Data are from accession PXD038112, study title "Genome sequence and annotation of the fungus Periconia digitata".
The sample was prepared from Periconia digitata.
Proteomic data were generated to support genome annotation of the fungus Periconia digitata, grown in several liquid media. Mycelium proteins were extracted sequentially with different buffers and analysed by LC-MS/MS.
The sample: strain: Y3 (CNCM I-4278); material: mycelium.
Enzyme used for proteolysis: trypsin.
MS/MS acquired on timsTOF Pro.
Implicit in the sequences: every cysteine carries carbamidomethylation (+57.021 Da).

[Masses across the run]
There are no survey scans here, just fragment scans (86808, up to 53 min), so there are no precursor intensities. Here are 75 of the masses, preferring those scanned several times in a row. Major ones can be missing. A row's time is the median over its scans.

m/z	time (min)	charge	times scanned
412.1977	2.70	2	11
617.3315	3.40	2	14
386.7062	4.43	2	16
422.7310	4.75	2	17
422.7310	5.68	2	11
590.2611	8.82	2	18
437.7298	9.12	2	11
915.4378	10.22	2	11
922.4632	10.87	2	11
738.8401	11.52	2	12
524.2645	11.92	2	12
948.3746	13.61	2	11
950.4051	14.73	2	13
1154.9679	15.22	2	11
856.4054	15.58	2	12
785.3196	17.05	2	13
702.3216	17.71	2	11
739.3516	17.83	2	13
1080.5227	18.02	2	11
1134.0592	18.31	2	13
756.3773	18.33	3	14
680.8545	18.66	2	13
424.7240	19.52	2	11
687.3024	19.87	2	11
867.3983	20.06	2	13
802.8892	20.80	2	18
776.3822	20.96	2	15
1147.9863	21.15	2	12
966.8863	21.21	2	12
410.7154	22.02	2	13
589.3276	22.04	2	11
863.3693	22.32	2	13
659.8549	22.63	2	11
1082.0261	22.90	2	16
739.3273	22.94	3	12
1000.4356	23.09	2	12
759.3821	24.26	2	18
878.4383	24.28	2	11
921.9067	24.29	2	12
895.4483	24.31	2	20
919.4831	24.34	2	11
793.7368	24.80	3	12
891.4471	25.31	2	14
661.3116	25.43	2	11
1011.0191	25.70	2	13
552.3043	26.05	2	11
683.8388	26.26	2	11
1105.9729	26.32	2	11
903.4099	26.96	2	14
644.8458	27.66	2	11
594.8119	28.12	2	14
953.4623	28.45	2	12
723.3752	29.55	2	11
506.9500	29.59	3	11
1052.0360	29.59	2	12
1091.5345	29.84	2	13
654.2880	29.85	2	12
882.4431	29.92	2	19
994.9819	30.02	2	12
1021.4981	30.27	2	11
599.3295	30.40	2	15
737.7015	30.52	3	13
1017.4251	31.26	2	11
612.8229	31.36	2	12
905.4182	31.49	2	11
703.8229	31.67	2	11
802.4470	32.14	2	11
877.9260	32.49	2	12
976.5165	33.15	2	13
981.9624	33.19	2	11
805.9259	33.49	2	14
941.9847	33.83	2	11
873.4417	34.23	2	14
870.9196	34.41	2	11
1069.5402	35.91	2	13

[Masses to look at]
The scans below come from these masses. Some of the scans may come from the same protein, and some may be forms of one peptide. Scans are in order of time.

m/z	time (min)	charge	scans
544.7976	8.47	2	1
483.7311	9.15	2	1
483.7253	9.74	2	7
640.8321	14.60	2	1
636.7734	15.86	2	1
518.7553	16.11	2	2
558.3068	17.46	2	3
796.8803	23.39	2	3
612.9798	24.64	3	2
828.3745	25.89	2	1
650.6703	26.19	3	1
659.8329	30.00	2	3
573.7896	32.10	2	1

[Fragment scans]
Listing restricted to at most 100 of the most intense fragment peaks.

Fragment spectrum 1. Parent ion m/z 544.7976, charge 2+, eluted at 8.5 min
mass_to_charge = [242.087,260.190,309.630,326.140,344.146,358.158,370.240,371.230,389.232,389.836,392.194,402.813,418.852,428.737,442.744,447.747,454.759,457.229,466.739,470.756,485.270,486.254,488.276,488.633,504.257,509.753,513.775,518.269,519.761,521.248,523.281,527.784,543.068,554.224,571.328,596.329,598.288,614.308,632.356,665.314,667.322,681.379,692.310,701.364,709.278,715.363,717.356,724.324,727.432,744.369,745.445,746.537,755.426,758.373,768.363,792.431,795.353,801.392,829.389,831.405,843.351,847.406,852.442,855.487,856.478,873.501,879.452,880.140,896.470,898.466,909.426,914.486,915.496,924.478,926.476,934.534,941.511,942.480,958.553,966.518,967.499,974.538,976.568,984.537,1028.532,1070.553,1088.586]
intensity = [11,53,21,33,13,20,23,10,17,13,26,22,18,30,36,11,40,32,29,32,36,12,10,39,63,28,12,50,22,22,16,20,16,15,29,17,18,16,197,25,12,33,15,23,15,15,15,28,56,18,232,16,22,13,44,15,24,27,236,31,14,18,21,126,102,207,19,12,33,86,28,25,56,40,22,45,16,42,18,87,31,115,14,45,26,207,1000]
Annotation: 260.19: y_2 | 326.14: b_3-H2O | 344.15: b_3 | 358.16: internal-DEI | 370.24: internal-QIK | 371.23: y_3-H2O | 389.23: y_3 | 428.74: y_7-NH3++ | 457.23: b_4 | 485.27: internal-QIKD | 486.25: y_4-H2O | 504.26: y_4 | 632.36: y_5 | 727.43: y_6-H2O | 745.45: y_6 | 829.39: b_7 | 855.49: y_7-H2O | 856.48: y_7-NH3 | 873.50: y_7 | 914.49: a_8 | 924.48: b_8-H2O | 942.48: b_8 | 974.54: y_8 | 1088.59: p
Match: NTQIKDEIK
Probability correct: 99%
Protein: t-SNARE coiled-coil homology domain-containing protein (PDIGIT_LOCUS5880, A0A9W4UEI6)

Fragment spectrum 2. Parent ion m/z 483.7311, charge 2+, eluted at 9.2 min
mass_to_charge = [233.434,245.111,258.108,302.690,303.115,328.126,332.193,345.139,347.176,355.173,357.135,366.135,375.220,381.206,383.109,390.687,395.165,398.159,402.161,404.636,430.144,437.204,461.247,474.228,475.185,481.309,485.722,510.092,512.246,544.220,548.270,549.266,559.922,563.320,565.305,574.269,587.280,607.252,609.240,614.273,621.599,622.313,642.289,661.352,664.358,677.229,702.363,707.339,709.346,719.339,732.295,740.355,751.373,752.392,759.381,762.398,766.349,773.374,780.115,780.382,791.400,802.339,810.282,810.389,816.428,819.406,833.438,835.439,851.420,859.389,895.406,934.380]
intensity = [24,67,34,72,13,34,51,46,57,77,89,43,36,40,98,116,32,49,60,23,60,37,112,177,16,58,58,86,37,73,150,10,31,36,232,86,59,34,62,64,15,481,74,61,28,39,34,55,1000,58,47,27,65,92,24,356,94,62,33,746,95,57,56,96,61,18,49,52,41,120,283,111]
Annotation: 258.11: b_3 | 345.14: b_4 | 355.17: y_7++ | 381.21: y_3 | 390.69: y_8++ | 402.16: b_5 | 548.27: y_5-NH3 | 565.31: y_5 | 622.31: y_6 | 709.35: y_7 | 780.38: y_8 | 802.34: b_9-H2O | 895.41: y_9
Match: ADASGPSSFK
Probability correct: 99%
Protein: t-SNARE coiled-coil homology domain-containing protein (PDIGIT_LOCUS5880, A0A9W4UEI6)

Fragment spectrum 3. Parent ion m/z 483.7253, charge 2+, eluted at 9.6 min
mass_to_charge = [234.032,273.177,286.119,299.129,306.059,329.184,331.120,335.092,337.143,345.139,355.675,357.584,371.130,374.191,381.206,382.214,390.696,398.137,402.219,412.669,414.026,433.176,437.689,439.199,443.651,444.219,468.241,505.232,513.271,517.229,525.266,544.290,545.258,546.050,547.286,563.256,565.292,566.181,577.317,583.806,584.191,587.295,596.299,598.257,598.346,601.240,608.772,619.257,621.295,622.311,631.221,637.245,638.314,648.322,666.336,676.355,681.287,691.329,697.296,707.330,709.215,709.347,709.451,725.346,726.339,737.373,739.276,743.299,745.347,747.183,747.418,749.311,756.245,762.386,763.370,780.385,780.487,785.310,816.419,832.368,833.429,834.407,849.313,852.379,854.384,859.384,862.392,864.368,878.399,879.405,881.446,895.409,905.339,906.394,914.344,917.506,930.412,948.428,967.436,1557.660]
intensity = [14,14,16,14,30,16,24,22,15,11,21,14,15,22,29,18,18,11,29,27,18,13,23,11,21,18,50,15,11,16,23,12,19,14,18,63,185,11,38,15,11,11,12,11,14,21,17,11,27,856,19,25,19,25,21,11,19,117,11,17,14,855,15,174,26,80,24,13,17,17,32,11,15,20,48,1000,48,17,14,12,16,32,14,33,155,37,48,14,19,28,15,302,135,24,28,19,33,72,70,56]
Same precursor as scan 2 and at about the same time. The peaks in common include that scan's b_4, y_3, y_5, y_6, y_7, y_8, y_8++ and y_9.
Annotation: 331.12: internal-DASG | 345.14: b_4 | 381.21: y_3 | 390.70: y_8++ | 439.20: y_9-H2O++ | 468.24: y_4 | 547.29: y_5-H2O | 565.29: y_5 | 622.31: y_6 | 691.33: y_7-H2O | 709.35: y_7 | 762.39: y_8-H2O | 763.37: y_8-NH3 | 780.39: y_8 | 895.41: y_9
Match: ADASGPSSFK
Probability correct: 99%
Protein: t-SNARE coiled-coil homology domain-containing protein (PDIGIT_LOCUS5880, A0A9W4UEI6)

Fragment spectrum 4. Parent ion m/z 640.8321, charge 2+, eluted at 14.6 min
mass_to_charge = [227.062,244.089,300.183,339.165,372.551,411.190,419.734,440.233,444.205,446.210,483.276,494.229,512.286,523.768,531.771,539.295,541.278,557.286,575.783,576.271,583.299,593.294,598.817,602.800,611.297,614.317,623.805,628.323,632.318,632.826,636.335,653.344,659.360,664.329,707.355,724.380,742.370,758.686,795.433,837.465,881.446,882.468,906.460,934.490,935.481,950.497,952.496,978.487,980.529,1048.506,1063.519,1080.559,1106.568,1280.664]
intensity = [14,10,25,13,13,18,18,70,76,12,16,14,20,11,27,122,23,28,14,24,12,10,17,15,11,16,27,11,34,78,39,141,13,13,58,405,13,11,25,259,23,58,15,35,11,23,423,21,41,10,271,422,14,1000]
Annotation: 244.09: internal-QD | 440.23: y_3 | 444.21: b_4 | 531.77: y_9-H2O++ | 539.30: y_4 | 557.29: b_5 | 611.30: b_6-NH3 | 628.32: b_6 | 632.32: p-NH3++ | 653.34: y_5 | 707.36: y_6-NH3 | 724.38: y_6 | 742.37: b_7 | 837.47: y_7 | 934.49: y_8-H2O | 935.48: y_8-NH3 | 950.50: a_9 | 952.50: y_8 | 978.49: b_9 | 1063.52: y_9-NH3 | 1080.56: y_9 | 1106.57: b_10 | 1280.66: p
Match: SIQDIANVHQR
Probability correct: 99%
Protein: t-SNARE coiled-coil homology domain-containing protein (PDIGIT_LOCUS5880, A0A9W4UEI6)

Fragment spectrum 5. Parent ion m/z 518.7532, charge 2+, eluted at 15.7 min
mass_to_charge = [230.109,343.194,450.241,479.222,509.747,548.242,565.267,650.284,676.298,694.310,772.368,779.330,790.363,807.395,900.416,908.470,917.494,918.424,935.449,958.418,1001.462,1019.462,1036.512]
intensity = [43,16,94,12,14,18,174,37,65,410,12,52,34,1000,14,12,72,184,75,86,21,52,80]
Annotation: 230.11: b_2 | 343.19: b_3 | 450.24: y_3 | 509.75: p-H2O++ | 548.24: y_4-NH3 | 565.27: y_4 | 676.30: y_5-H2O | 694.31: y_5 | 790.36: y_6-NH3 | 807.40: y_6 | 918.42: y_7-NH3 | 935.45: y_7
Match: TQLEDFQR
Probability correct: 99%
Protein: t-SNARE coiled-coil homology domain-containing protein (PDIGIT_LOCUS5880, A0A9W4UEI6)

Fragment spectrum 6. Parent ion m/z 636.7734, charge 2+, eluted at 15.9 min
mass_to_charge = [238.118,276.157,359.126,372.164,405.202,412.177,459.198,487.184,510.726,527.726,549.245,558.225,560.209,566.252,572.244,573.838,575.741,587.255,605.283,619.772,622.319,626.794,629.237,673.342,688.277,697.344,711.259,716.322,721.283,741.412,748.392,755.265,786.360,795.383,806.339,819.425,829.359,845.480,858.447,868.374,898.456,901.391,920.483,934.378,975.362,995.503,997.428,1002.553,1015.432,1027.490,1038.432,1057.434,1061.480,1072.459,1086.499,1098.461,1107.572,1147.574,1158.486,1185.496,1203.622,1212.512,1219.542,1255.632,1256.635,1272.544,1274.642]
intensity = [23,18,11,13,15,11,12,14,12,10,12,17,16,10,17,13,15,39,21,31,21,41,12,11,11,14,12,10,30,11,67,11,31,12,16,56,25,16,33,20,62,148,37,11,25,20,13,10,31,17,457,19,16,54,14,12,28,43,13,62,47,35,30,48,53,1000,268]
Annotation: 276.16: y_2 | 372.16: b_3 | 405.20: y_3 | 459.20: a_4 | 487.18: b_4 | 510.73: y_8-H2O++ | 558.23: b_5 | 721.28: b_6 | 786.36: y_6 | 868.37: b_7 | 901.39: y_7 | 1038.43: y_8 | 1185.50: y_9 | 1272.54: p
Match: SFHDAYFEEK
Probability correct: 99%
Protein: Galactokinase (PDIGIT_LOCUS13274, A0A9W4UQQ4)

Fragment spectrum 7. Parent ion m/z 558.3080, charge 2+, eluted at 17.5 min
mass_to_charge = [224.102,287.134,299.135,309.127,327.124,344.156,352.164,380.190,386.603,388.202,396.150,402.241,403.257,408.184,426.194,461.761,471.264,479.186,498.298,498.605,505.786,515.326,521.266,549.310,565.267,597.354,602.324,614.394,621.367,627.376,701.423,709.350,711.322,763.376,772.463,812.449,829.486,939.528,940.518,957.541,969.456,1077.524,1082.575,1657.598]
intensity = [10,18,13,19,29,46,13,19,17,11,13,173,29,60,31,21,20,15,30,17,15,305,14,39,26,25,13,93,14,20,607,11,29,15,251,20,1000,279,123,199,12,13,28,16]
Annotation: 287.13: b_3 | 327.12: b_4-NH3 | 344.16: b_4 | 402.24: y_4 | 498.30: y_5-NH3 | 505.79: y_11-H2O++ | 515.33: y_5 | 549.31: p-H2O++ | 614.39: y_6 | 701.42: y_7 | 772.46: y_8 | 812.45: y_9-NH3 | 829.49: y_9 | 939.53: y_10-H2O | 940.52: y_10-NH3 | 957.54: y_10
Match: SAQGASVLGAVR
Probability correct: 99%
Protein: t-SNARE coiled-coil homology domain-containing protein (PDIGIT_LOCUS5880, A0A9W4UEI6)

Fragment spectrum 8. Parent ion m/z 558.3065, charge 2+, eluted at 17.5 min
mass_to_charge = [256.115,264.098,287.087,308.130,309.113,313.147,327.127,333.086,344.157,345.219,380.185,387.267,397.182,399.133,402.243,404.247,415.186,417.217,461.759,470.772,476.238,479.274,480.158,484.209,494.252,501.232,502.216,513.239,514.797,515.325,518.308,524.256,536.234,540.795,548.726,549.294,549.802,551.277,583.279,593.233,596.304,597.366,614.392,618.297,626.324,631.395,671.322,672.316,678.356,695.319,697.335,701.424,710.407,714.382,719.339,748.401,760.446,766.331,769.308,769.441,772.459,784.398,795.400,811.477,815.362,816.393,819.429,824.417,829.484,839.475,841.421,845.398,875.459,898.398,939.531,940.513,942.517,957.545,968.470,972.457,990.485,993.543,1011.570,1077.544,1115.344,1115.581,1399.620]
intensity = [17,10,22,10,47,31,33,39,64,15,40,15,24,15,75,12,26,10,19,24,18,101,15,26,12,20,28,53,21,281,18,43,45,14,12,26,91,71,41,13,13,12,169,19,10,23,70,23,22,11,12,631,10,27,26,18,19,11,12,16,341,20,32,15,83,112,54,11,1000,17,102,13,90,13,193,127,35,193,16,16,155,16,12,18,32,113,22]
Same precursor as scan 7 and at about the same time. Recurring here: scan 7's b_4, y_4, y_5, y_6, y_7, y_8, y_9 and y_10.
Annotation: 327.13: b_4-NH3 | 344.16: b_4 | 345.22: y_3 | 397.18: b_5-H2O | 402.24: y_4 | 415.19: b_5 | 470.77: y_10-NH3++ | 479.27: y_10++ | 484.21: b_6-H2O | 502.22: b_6 | 514.80: y_11++ | 515.33: y_5 | 549.29: p-H2O++ | 549.80: p-NH3++ | 583.28: b_7-H2O | 597.37: y_6-NH3 | 614.39: y_6 | 697.34: b_8-NH3 | 701.42: y_7 | 714.38: b_8 | 772.46: y_8 | 811.48: y_9-H2O | 824.42: b_10-H2O | 829.48: y_9 | 939.53: y_10-H2O | 940.51: y_10-NH3 | 957.55: y_10 | 1011.57: y_11-NH3
Match: SAQGASVLGAVR
Probability correct: 99%
Protein: t-SNARE coiled-coil homology domain-containing protein (PDIGIT_LOCUS5880, A0A9W4UEI6)

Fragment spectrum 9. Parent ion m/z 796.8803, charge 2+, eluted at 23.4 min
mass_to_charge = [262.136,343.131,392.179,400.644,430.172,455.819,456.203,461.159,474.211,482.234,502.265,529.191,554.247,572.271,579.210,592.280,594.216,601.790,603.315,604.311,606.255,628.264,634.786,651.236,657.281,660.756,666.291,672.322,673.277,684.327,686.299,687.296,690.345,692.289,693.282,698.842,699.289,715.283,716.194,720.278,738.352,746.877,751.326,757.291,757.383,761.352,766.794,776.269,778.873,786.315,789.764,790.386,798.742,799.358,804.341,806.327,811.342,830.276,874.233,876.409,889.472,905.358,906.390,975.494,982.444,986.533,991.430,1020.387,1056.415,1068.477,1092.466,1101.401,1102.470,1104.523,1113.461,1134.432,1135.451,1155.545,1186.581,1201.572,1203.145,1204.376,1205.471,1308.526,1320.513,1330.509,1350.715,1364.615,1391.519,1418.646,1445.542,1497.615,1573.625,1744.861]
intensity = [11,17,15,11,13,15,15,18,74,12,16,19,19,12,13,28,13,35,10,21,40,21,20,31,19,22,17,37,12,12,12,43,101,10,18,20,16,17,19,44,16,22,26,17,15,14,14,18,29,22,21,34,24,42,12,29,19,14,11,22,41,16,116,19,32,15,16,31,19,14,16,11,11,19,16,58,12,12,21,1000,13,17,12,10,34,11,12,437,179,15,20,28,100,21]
Annotation: 392.18: b_3 | 502.27: y_4 | 592.28: y_11-H2O++ | 603.32: y_5 | 690.35: y_6 | 715.28: b_6-H2O | 786.32: b_7-H2O | 804.34: b_7 | 975.49: y_9 | 1104.52: y_10 | 1201.57: y_11 | 1364.62: y_12 | 1418.65: b_13
Match: DIYPEDAVSTQAQR
Probability correct: 99%
Protein: Galactokinase (PDIGIT_LOCUS13274, A0A9W4UQQ4)
Likely interfering peptide: SIAWNDGQDMPDDK, charge 2, m/z 796.33; its peaks: 262.14: y_2 | 720.28: y_6 | 905.36: y_8 | 1020.39: y_9 | 1134.43: y_10 | 1320.51: y_11

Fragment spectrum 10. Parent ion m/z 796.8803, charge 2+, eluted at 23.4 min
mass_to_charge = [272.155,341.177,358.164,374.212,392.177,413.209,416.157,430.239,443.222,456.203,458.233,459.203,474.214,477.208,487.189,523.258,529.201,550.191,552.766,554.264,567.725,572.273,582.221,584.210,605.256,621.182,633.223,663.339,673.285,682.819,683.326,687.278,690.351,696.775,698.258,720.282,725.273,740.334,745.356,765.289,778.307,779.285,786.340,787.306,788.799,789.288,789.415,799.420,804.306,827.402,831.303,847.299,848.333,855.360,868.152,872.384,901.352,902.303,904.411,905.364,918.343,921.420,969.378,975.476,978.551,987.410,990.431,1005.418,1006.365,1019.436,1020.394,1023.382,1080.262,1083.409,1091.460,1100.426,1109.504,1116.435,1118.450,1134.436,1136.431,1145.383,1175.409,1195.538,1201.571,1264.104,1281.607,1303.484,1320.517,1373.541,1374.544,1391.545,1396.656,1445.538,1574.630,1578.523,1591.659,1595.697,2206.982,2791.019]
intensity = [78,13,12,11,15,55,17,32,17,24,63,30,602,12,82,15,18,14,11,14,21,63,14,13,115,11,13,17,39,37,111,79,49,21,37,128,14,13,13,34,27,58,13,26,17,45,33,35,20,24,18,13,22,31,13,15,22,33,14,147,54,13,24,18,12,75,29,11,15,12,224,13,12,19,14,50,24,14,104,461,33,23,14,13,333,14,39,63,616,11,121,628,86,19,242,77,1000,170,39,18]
Same precursor as scan 9 and at about the same time. Shared peaks include that scan's b_3, y_6, y_9 and y_11.
Annotation: 374.21: y_3 | 392.18: b_3 | 552.77: y_10++ | 682.82: y_12++ | 690.35: y_6 | 789.42: y_7 | 975.48: y_9 | 990.43: b_9 | 1201.57: y_11
Match: DIYPEDAVSTQAQR
Probability correct: 90%
Protein: Galactokinase (PDIGIT_LOCUS13274, A0A9W4UQQ4)
Likely interfering peptide: SIAWNDGQDMPDDK, charge 2, m/z 796.33; its peaks: 458.23: b_4 | 474.21: y_4 | 605.26: y_5 | 720.28: y_6 | 848.33: y_7 | 872.38: b_8 | 905.36: y_8 | 987.41: b_9 | 1118.45: b_10 | 1391.55: y_12

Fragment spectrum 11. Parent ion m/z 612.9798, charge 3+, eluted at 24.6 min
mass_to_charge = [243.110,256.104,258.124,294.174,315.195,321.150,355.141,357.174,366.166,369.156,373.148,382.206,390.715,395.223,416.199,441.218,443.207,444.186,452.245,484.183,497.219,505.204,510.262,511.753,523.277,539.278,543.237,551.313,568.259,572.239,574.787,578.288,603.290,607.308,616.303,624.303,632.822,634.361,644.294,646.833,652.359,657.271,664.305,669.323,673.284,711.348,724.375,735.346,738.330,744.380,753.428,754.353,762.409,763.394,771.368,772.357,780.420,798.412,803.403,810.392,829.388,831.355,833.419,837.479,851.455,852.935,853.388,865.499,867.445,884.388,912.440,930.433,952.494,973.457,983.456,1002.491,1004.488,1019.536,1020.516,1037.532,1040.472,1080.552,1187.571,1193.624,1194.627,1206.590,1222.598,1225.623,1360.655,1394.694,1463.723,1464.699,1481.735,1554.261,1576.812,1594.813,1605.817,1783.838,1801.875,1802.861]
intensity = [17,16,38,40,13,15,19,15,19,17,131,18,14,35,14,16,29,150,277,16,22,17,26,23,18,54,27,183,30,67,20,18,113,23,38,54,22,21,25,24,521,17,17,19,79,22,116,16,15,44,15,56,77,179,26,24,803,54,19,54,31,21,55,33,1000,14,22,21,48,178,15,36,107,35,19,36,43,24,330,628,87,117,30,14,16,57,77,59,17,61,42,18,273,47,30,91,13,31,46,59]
Compared with scan 4, the neutral mass is about 556.27 Da heavier. Shared peaks include that scan's y_6, y_7, y_8 and y_9.
Annotation: 243.11: b_2 | 607.31: p-NH3+++ | 616.30: a_6 | 644.29: b_6 | 724.38: y_6 | 837.48: y_7 | 852.94: y_15-H2O++ | 867.45: b_8-H2O | 952.49: y_8 | 983.46: b_9-NH3 | 1080.55: y_9 | 1193.62: y_10 | 1194.63: y_10 isotope | 1394.69: y_12 | 1463.72: y_13-H2O | 1464.70: y_13-NH3 | 1481.74: y_13 | 1576.81: y_14-H2O | 1594.81: y_14
Match: NQLSNSIQDIANVHQR
Probability correct: 55%
Alternatives: anything else, 45%
Protein: t-SNARE coiled-coil homology domain-containing protein (PDIGIT_LOCUS5880, A0A9W4UEI6), if the peptide is right

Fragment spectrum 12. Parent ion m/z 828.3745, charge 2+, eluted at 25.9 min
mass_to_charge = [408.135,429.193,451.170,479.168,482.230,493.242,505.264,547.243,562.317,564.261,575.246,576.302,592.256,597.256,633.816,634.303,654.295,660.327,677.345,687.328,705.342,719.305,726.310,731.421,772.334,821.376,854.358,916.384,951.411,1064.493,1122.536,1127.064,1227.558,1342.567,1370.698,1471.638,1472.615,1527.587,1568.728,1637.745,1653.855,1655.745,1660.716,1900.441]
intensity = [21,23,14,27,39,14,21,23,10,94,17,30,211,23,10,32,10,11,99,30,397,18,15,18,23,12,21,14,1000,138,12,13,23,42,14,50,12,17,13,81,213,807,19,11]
Annotation: 408.14: internal-EDY | 429.19: b_4 | 482.23: y_4 | 564.26: a_5 | 592.26: b_5 | 597.26: y_5 | 677.35: a_6 | 687.33: b_6-H2O | 705.34: b_6 | 726.31: y_6 | 854.36: y_7 | 951.41: y_8 | 1064.49: y_9 | 1227.56: y_10 | 1342.57: y_11 | 1471.64: y_12 | 1655.75: p
Match: LAEDYLPQEDGYSR
Probability correct: 99%
Protein: Galactokinase (PDIGIT_LOCUS13274, A0A9W4UQQ4)

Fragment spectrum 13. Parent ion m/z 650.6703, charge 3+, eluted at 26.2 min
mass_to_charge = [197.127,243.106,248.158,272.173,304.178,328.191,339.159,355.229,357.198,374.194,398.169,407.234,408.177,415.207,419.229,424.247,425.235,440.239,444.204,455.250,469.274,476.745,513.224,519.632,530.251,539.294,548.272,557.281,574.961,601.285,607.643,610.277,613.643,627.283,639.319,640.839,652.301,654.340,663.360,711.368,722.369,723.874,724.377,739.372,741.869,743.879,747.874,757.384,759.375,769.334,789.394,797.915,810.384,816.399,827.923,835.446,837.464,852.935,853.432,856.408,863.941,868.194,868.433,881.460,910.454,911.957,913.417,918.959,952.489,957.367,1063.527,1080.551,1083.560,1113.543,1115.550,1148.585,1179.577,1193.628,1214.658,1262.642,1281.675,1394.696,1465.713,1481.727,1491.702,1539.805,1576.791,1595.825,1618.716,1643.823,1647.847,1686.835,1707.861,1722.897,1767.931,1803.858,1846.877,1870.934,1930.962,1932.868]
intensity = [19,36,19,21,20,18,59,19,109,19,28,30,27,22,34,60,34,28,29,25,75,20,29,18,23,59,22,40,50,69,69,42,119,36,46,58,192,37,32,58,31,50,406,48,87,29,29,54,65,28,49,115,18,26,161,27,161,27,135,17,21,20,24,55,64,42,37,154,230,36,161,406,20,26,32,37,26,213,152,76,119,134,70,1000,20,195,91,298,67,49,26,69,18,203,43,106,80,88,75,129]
Relative to scan 4, this peptide measures about 669.34 Da heavier. Recurring here: that scan's y_3, y_4, y_6, y_7, y_8 and y_9. Shifted by that mass: scan 4's b_4 to 1113.54 (b_10 here), b_9 to 1647.85 (b_15 here).
Annotation: 243.11: internal-NQ | 328.19: a_3 | 339.16: b_3-NH3 | 419.23: y_7++ | 440.24: y_3 | 444.20: internal-SIQD | 469.27: b_4 | 476.75: y_8++ | 539.29: y_4 | 574.96: y_15+++ | 640.84: y_11++ | 724.38: y_6 | 739.37: b_7-H2O | 757.38: b_7 | 789.39: y_14-NH3++ | 797.92: y_14++ | 837.46: y_7 | 852.94: y_15-H2O++ | 853.43: b_8-NH3 | 910.45: y_16-NH3++ | 918.96: y_16++ | 952.49: y_8 | 1063.53: y_9-NH3 | 1080.55: y_9 | 1113.54: b_10 | 1193.63: y_10 | 1262.64: y_11-H2O | 1394.70: y_12 | 1481.73: y_13 | 1576.79: y_14-H2O | 1647.85: b_15 | 1722.90: y_15
Match: INQLSNSIQDIANVHQR
Probability correct: 99%
Protein: t-SNARE coiled-coil homology domain-containing protein (PDIGIT_LOCUS5880, A0A9W4UEI6)

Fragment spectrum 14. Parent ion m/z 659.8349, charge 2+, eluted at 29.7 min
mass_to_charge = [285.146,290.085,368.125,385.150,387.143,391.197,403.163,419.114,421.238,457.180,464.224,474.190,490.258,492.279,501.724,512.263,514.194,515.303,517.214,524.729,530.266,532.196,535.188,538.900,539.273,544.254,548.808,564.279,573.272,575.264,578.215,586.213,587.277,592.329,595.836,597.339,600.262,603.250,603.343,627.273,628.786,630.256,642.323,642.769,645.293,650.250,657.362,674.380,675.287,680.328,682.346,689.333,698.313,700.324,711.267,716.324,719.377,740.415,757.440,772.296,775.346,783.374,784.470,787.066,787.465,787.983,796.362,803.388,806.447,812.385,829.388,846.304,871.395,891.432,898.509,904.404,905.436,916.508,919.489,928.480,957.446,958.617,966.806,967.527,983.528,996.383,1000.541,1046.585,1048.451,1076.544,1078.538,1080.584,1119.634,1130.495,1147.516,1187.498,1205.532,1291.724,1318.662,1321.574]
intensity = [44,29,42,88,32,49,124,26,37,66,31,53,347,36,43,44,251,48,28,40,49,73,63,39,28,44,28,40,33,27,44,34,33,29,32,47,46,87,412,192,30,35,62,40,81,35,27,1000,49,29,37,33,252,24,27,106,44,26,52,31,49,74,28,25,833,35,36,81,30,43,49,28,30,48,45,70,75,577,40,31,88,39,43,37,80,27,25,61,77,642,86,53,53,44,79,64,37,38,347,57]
Annotation: 385.15: b_3-H2O | 391.20: y_3 | 403.16: b_3 | 490.26: y_4 | 514.19: b_4-H2O | 530.27: y_9-NH3++ | 603.34: y_5 | 627.27: b_5-H2O | 645.29: b_5 | 657.36: y_6-NH3 | 674.38: y_6 | 698.31: b_6-H2O | 716.32: b_6 | 787.47: y_7 | 898.51: y_8-H2O | 916.51: y_8 | 928.48: b_8 | 1076.54: y_9 | 1318.66: p
Match: ELCELAIVSER
Probability correct: 99%
Protein: Galactokinase (PDIGIT_LOCUS13274, A0A9W4UQQ4)

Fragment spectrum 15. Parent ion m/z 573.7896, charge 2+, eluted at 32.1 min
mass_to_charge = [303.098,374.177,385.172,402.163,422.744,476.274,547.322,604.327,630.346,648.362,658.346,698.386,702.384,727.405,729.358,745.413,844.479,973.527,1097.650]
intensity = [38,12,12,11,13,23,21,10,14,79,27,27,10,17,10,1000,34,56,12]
Annotation: 303.10: b_2 | 402.16: b_3 | 422.74: y_8++ | 476.27: y_4 | 630.35: y_6-H2O | 648.36: y_6 | 727.41: y_7-H2O | 745.41: y_7 | 844.48: y_8 | 973.53: y_9
Match: (ac)-MEVPTATSLR
Probability correct: 99%
Protein: Galactokinase (PDIGIT_LOCUS13274, A0A9W4UQQ4)

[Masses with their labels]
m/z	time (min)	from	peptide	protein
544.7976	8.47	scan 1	NTQIKDEIK	t-SNARE coiled-coil homology domain-containing protein (A0A9W4UEI6)
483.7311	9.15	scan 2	ADASGPSSFK	t-SNARE coiled-coil homology domain-containing protein (A0A9W4UEI6)
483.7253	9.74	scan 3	ADASGPSSFK	t-SNARE coiled-coil homology domain-containing protein (A0A9W4UEI6)
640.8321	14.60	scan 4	SIQDIANVHQR	t-SNARE coiled-coil homology domain-containing protein (A0A9W4UEI6)
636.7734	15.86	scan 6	SFHDAYFEEK	Galactokinase (A0A9W4UQQ4)
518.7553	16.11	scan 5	TQLEDFQR	t-SNARE coiled-coil homology domain-containing protein (A0A9W4UEI6)
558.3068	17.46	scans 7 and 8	SAQGASVLGAVR	t-SNARE coiled-coil homology domain-containing protein (A0A9W4UEI6)
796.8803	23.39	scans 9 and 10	DIYPEDAVSTQAQR	Galactokinase (A0A9W4UQQ4)
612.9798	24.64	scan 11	NQLSNSIQDIANVHQR (uncertain)	t-SNARE coiled-coil homology domain-containing protein (A0A9W4UEI6), if the peptide is right
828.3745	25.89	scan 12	LAEDYLPQEDGYSR	Galactokinase (A0A9W4UQQ4)
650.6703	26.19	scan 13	INQLSNSIQDIANVHQR	t-SNARE coiled-coil homology domain-containing protein (A0A9W4UEI6)
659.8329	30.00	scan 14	ELCELAIVSER	Galactokinase (A0A9W4UQQ4)
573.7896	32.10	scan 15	(ac)-MEVPTATSLR	Galactokinase (A0A9W4UQQ4)

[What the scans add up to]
- Scans 1, 2, 3, 4, 5, 7, 8 and 13: 6 peptides of t-SNARE coiled-coil homology domain-containing protein (PDIGIT_LOCUS5880, A0A9W4UEI6). These scans cover residues 126-142, 166-174, 183-192, 205-212 and 264-275 of its 380 residues. Scan 11 may belong here too.
- Scans 6, 9, 10, 12, 14 and 15: 5 peptides of Galactokinase (PDIGIT_LOCUS13274, A0A9W4UQQ4). These scans cover residues 1-24, 189-199, 302-311 and 335-348 of its 519 residues.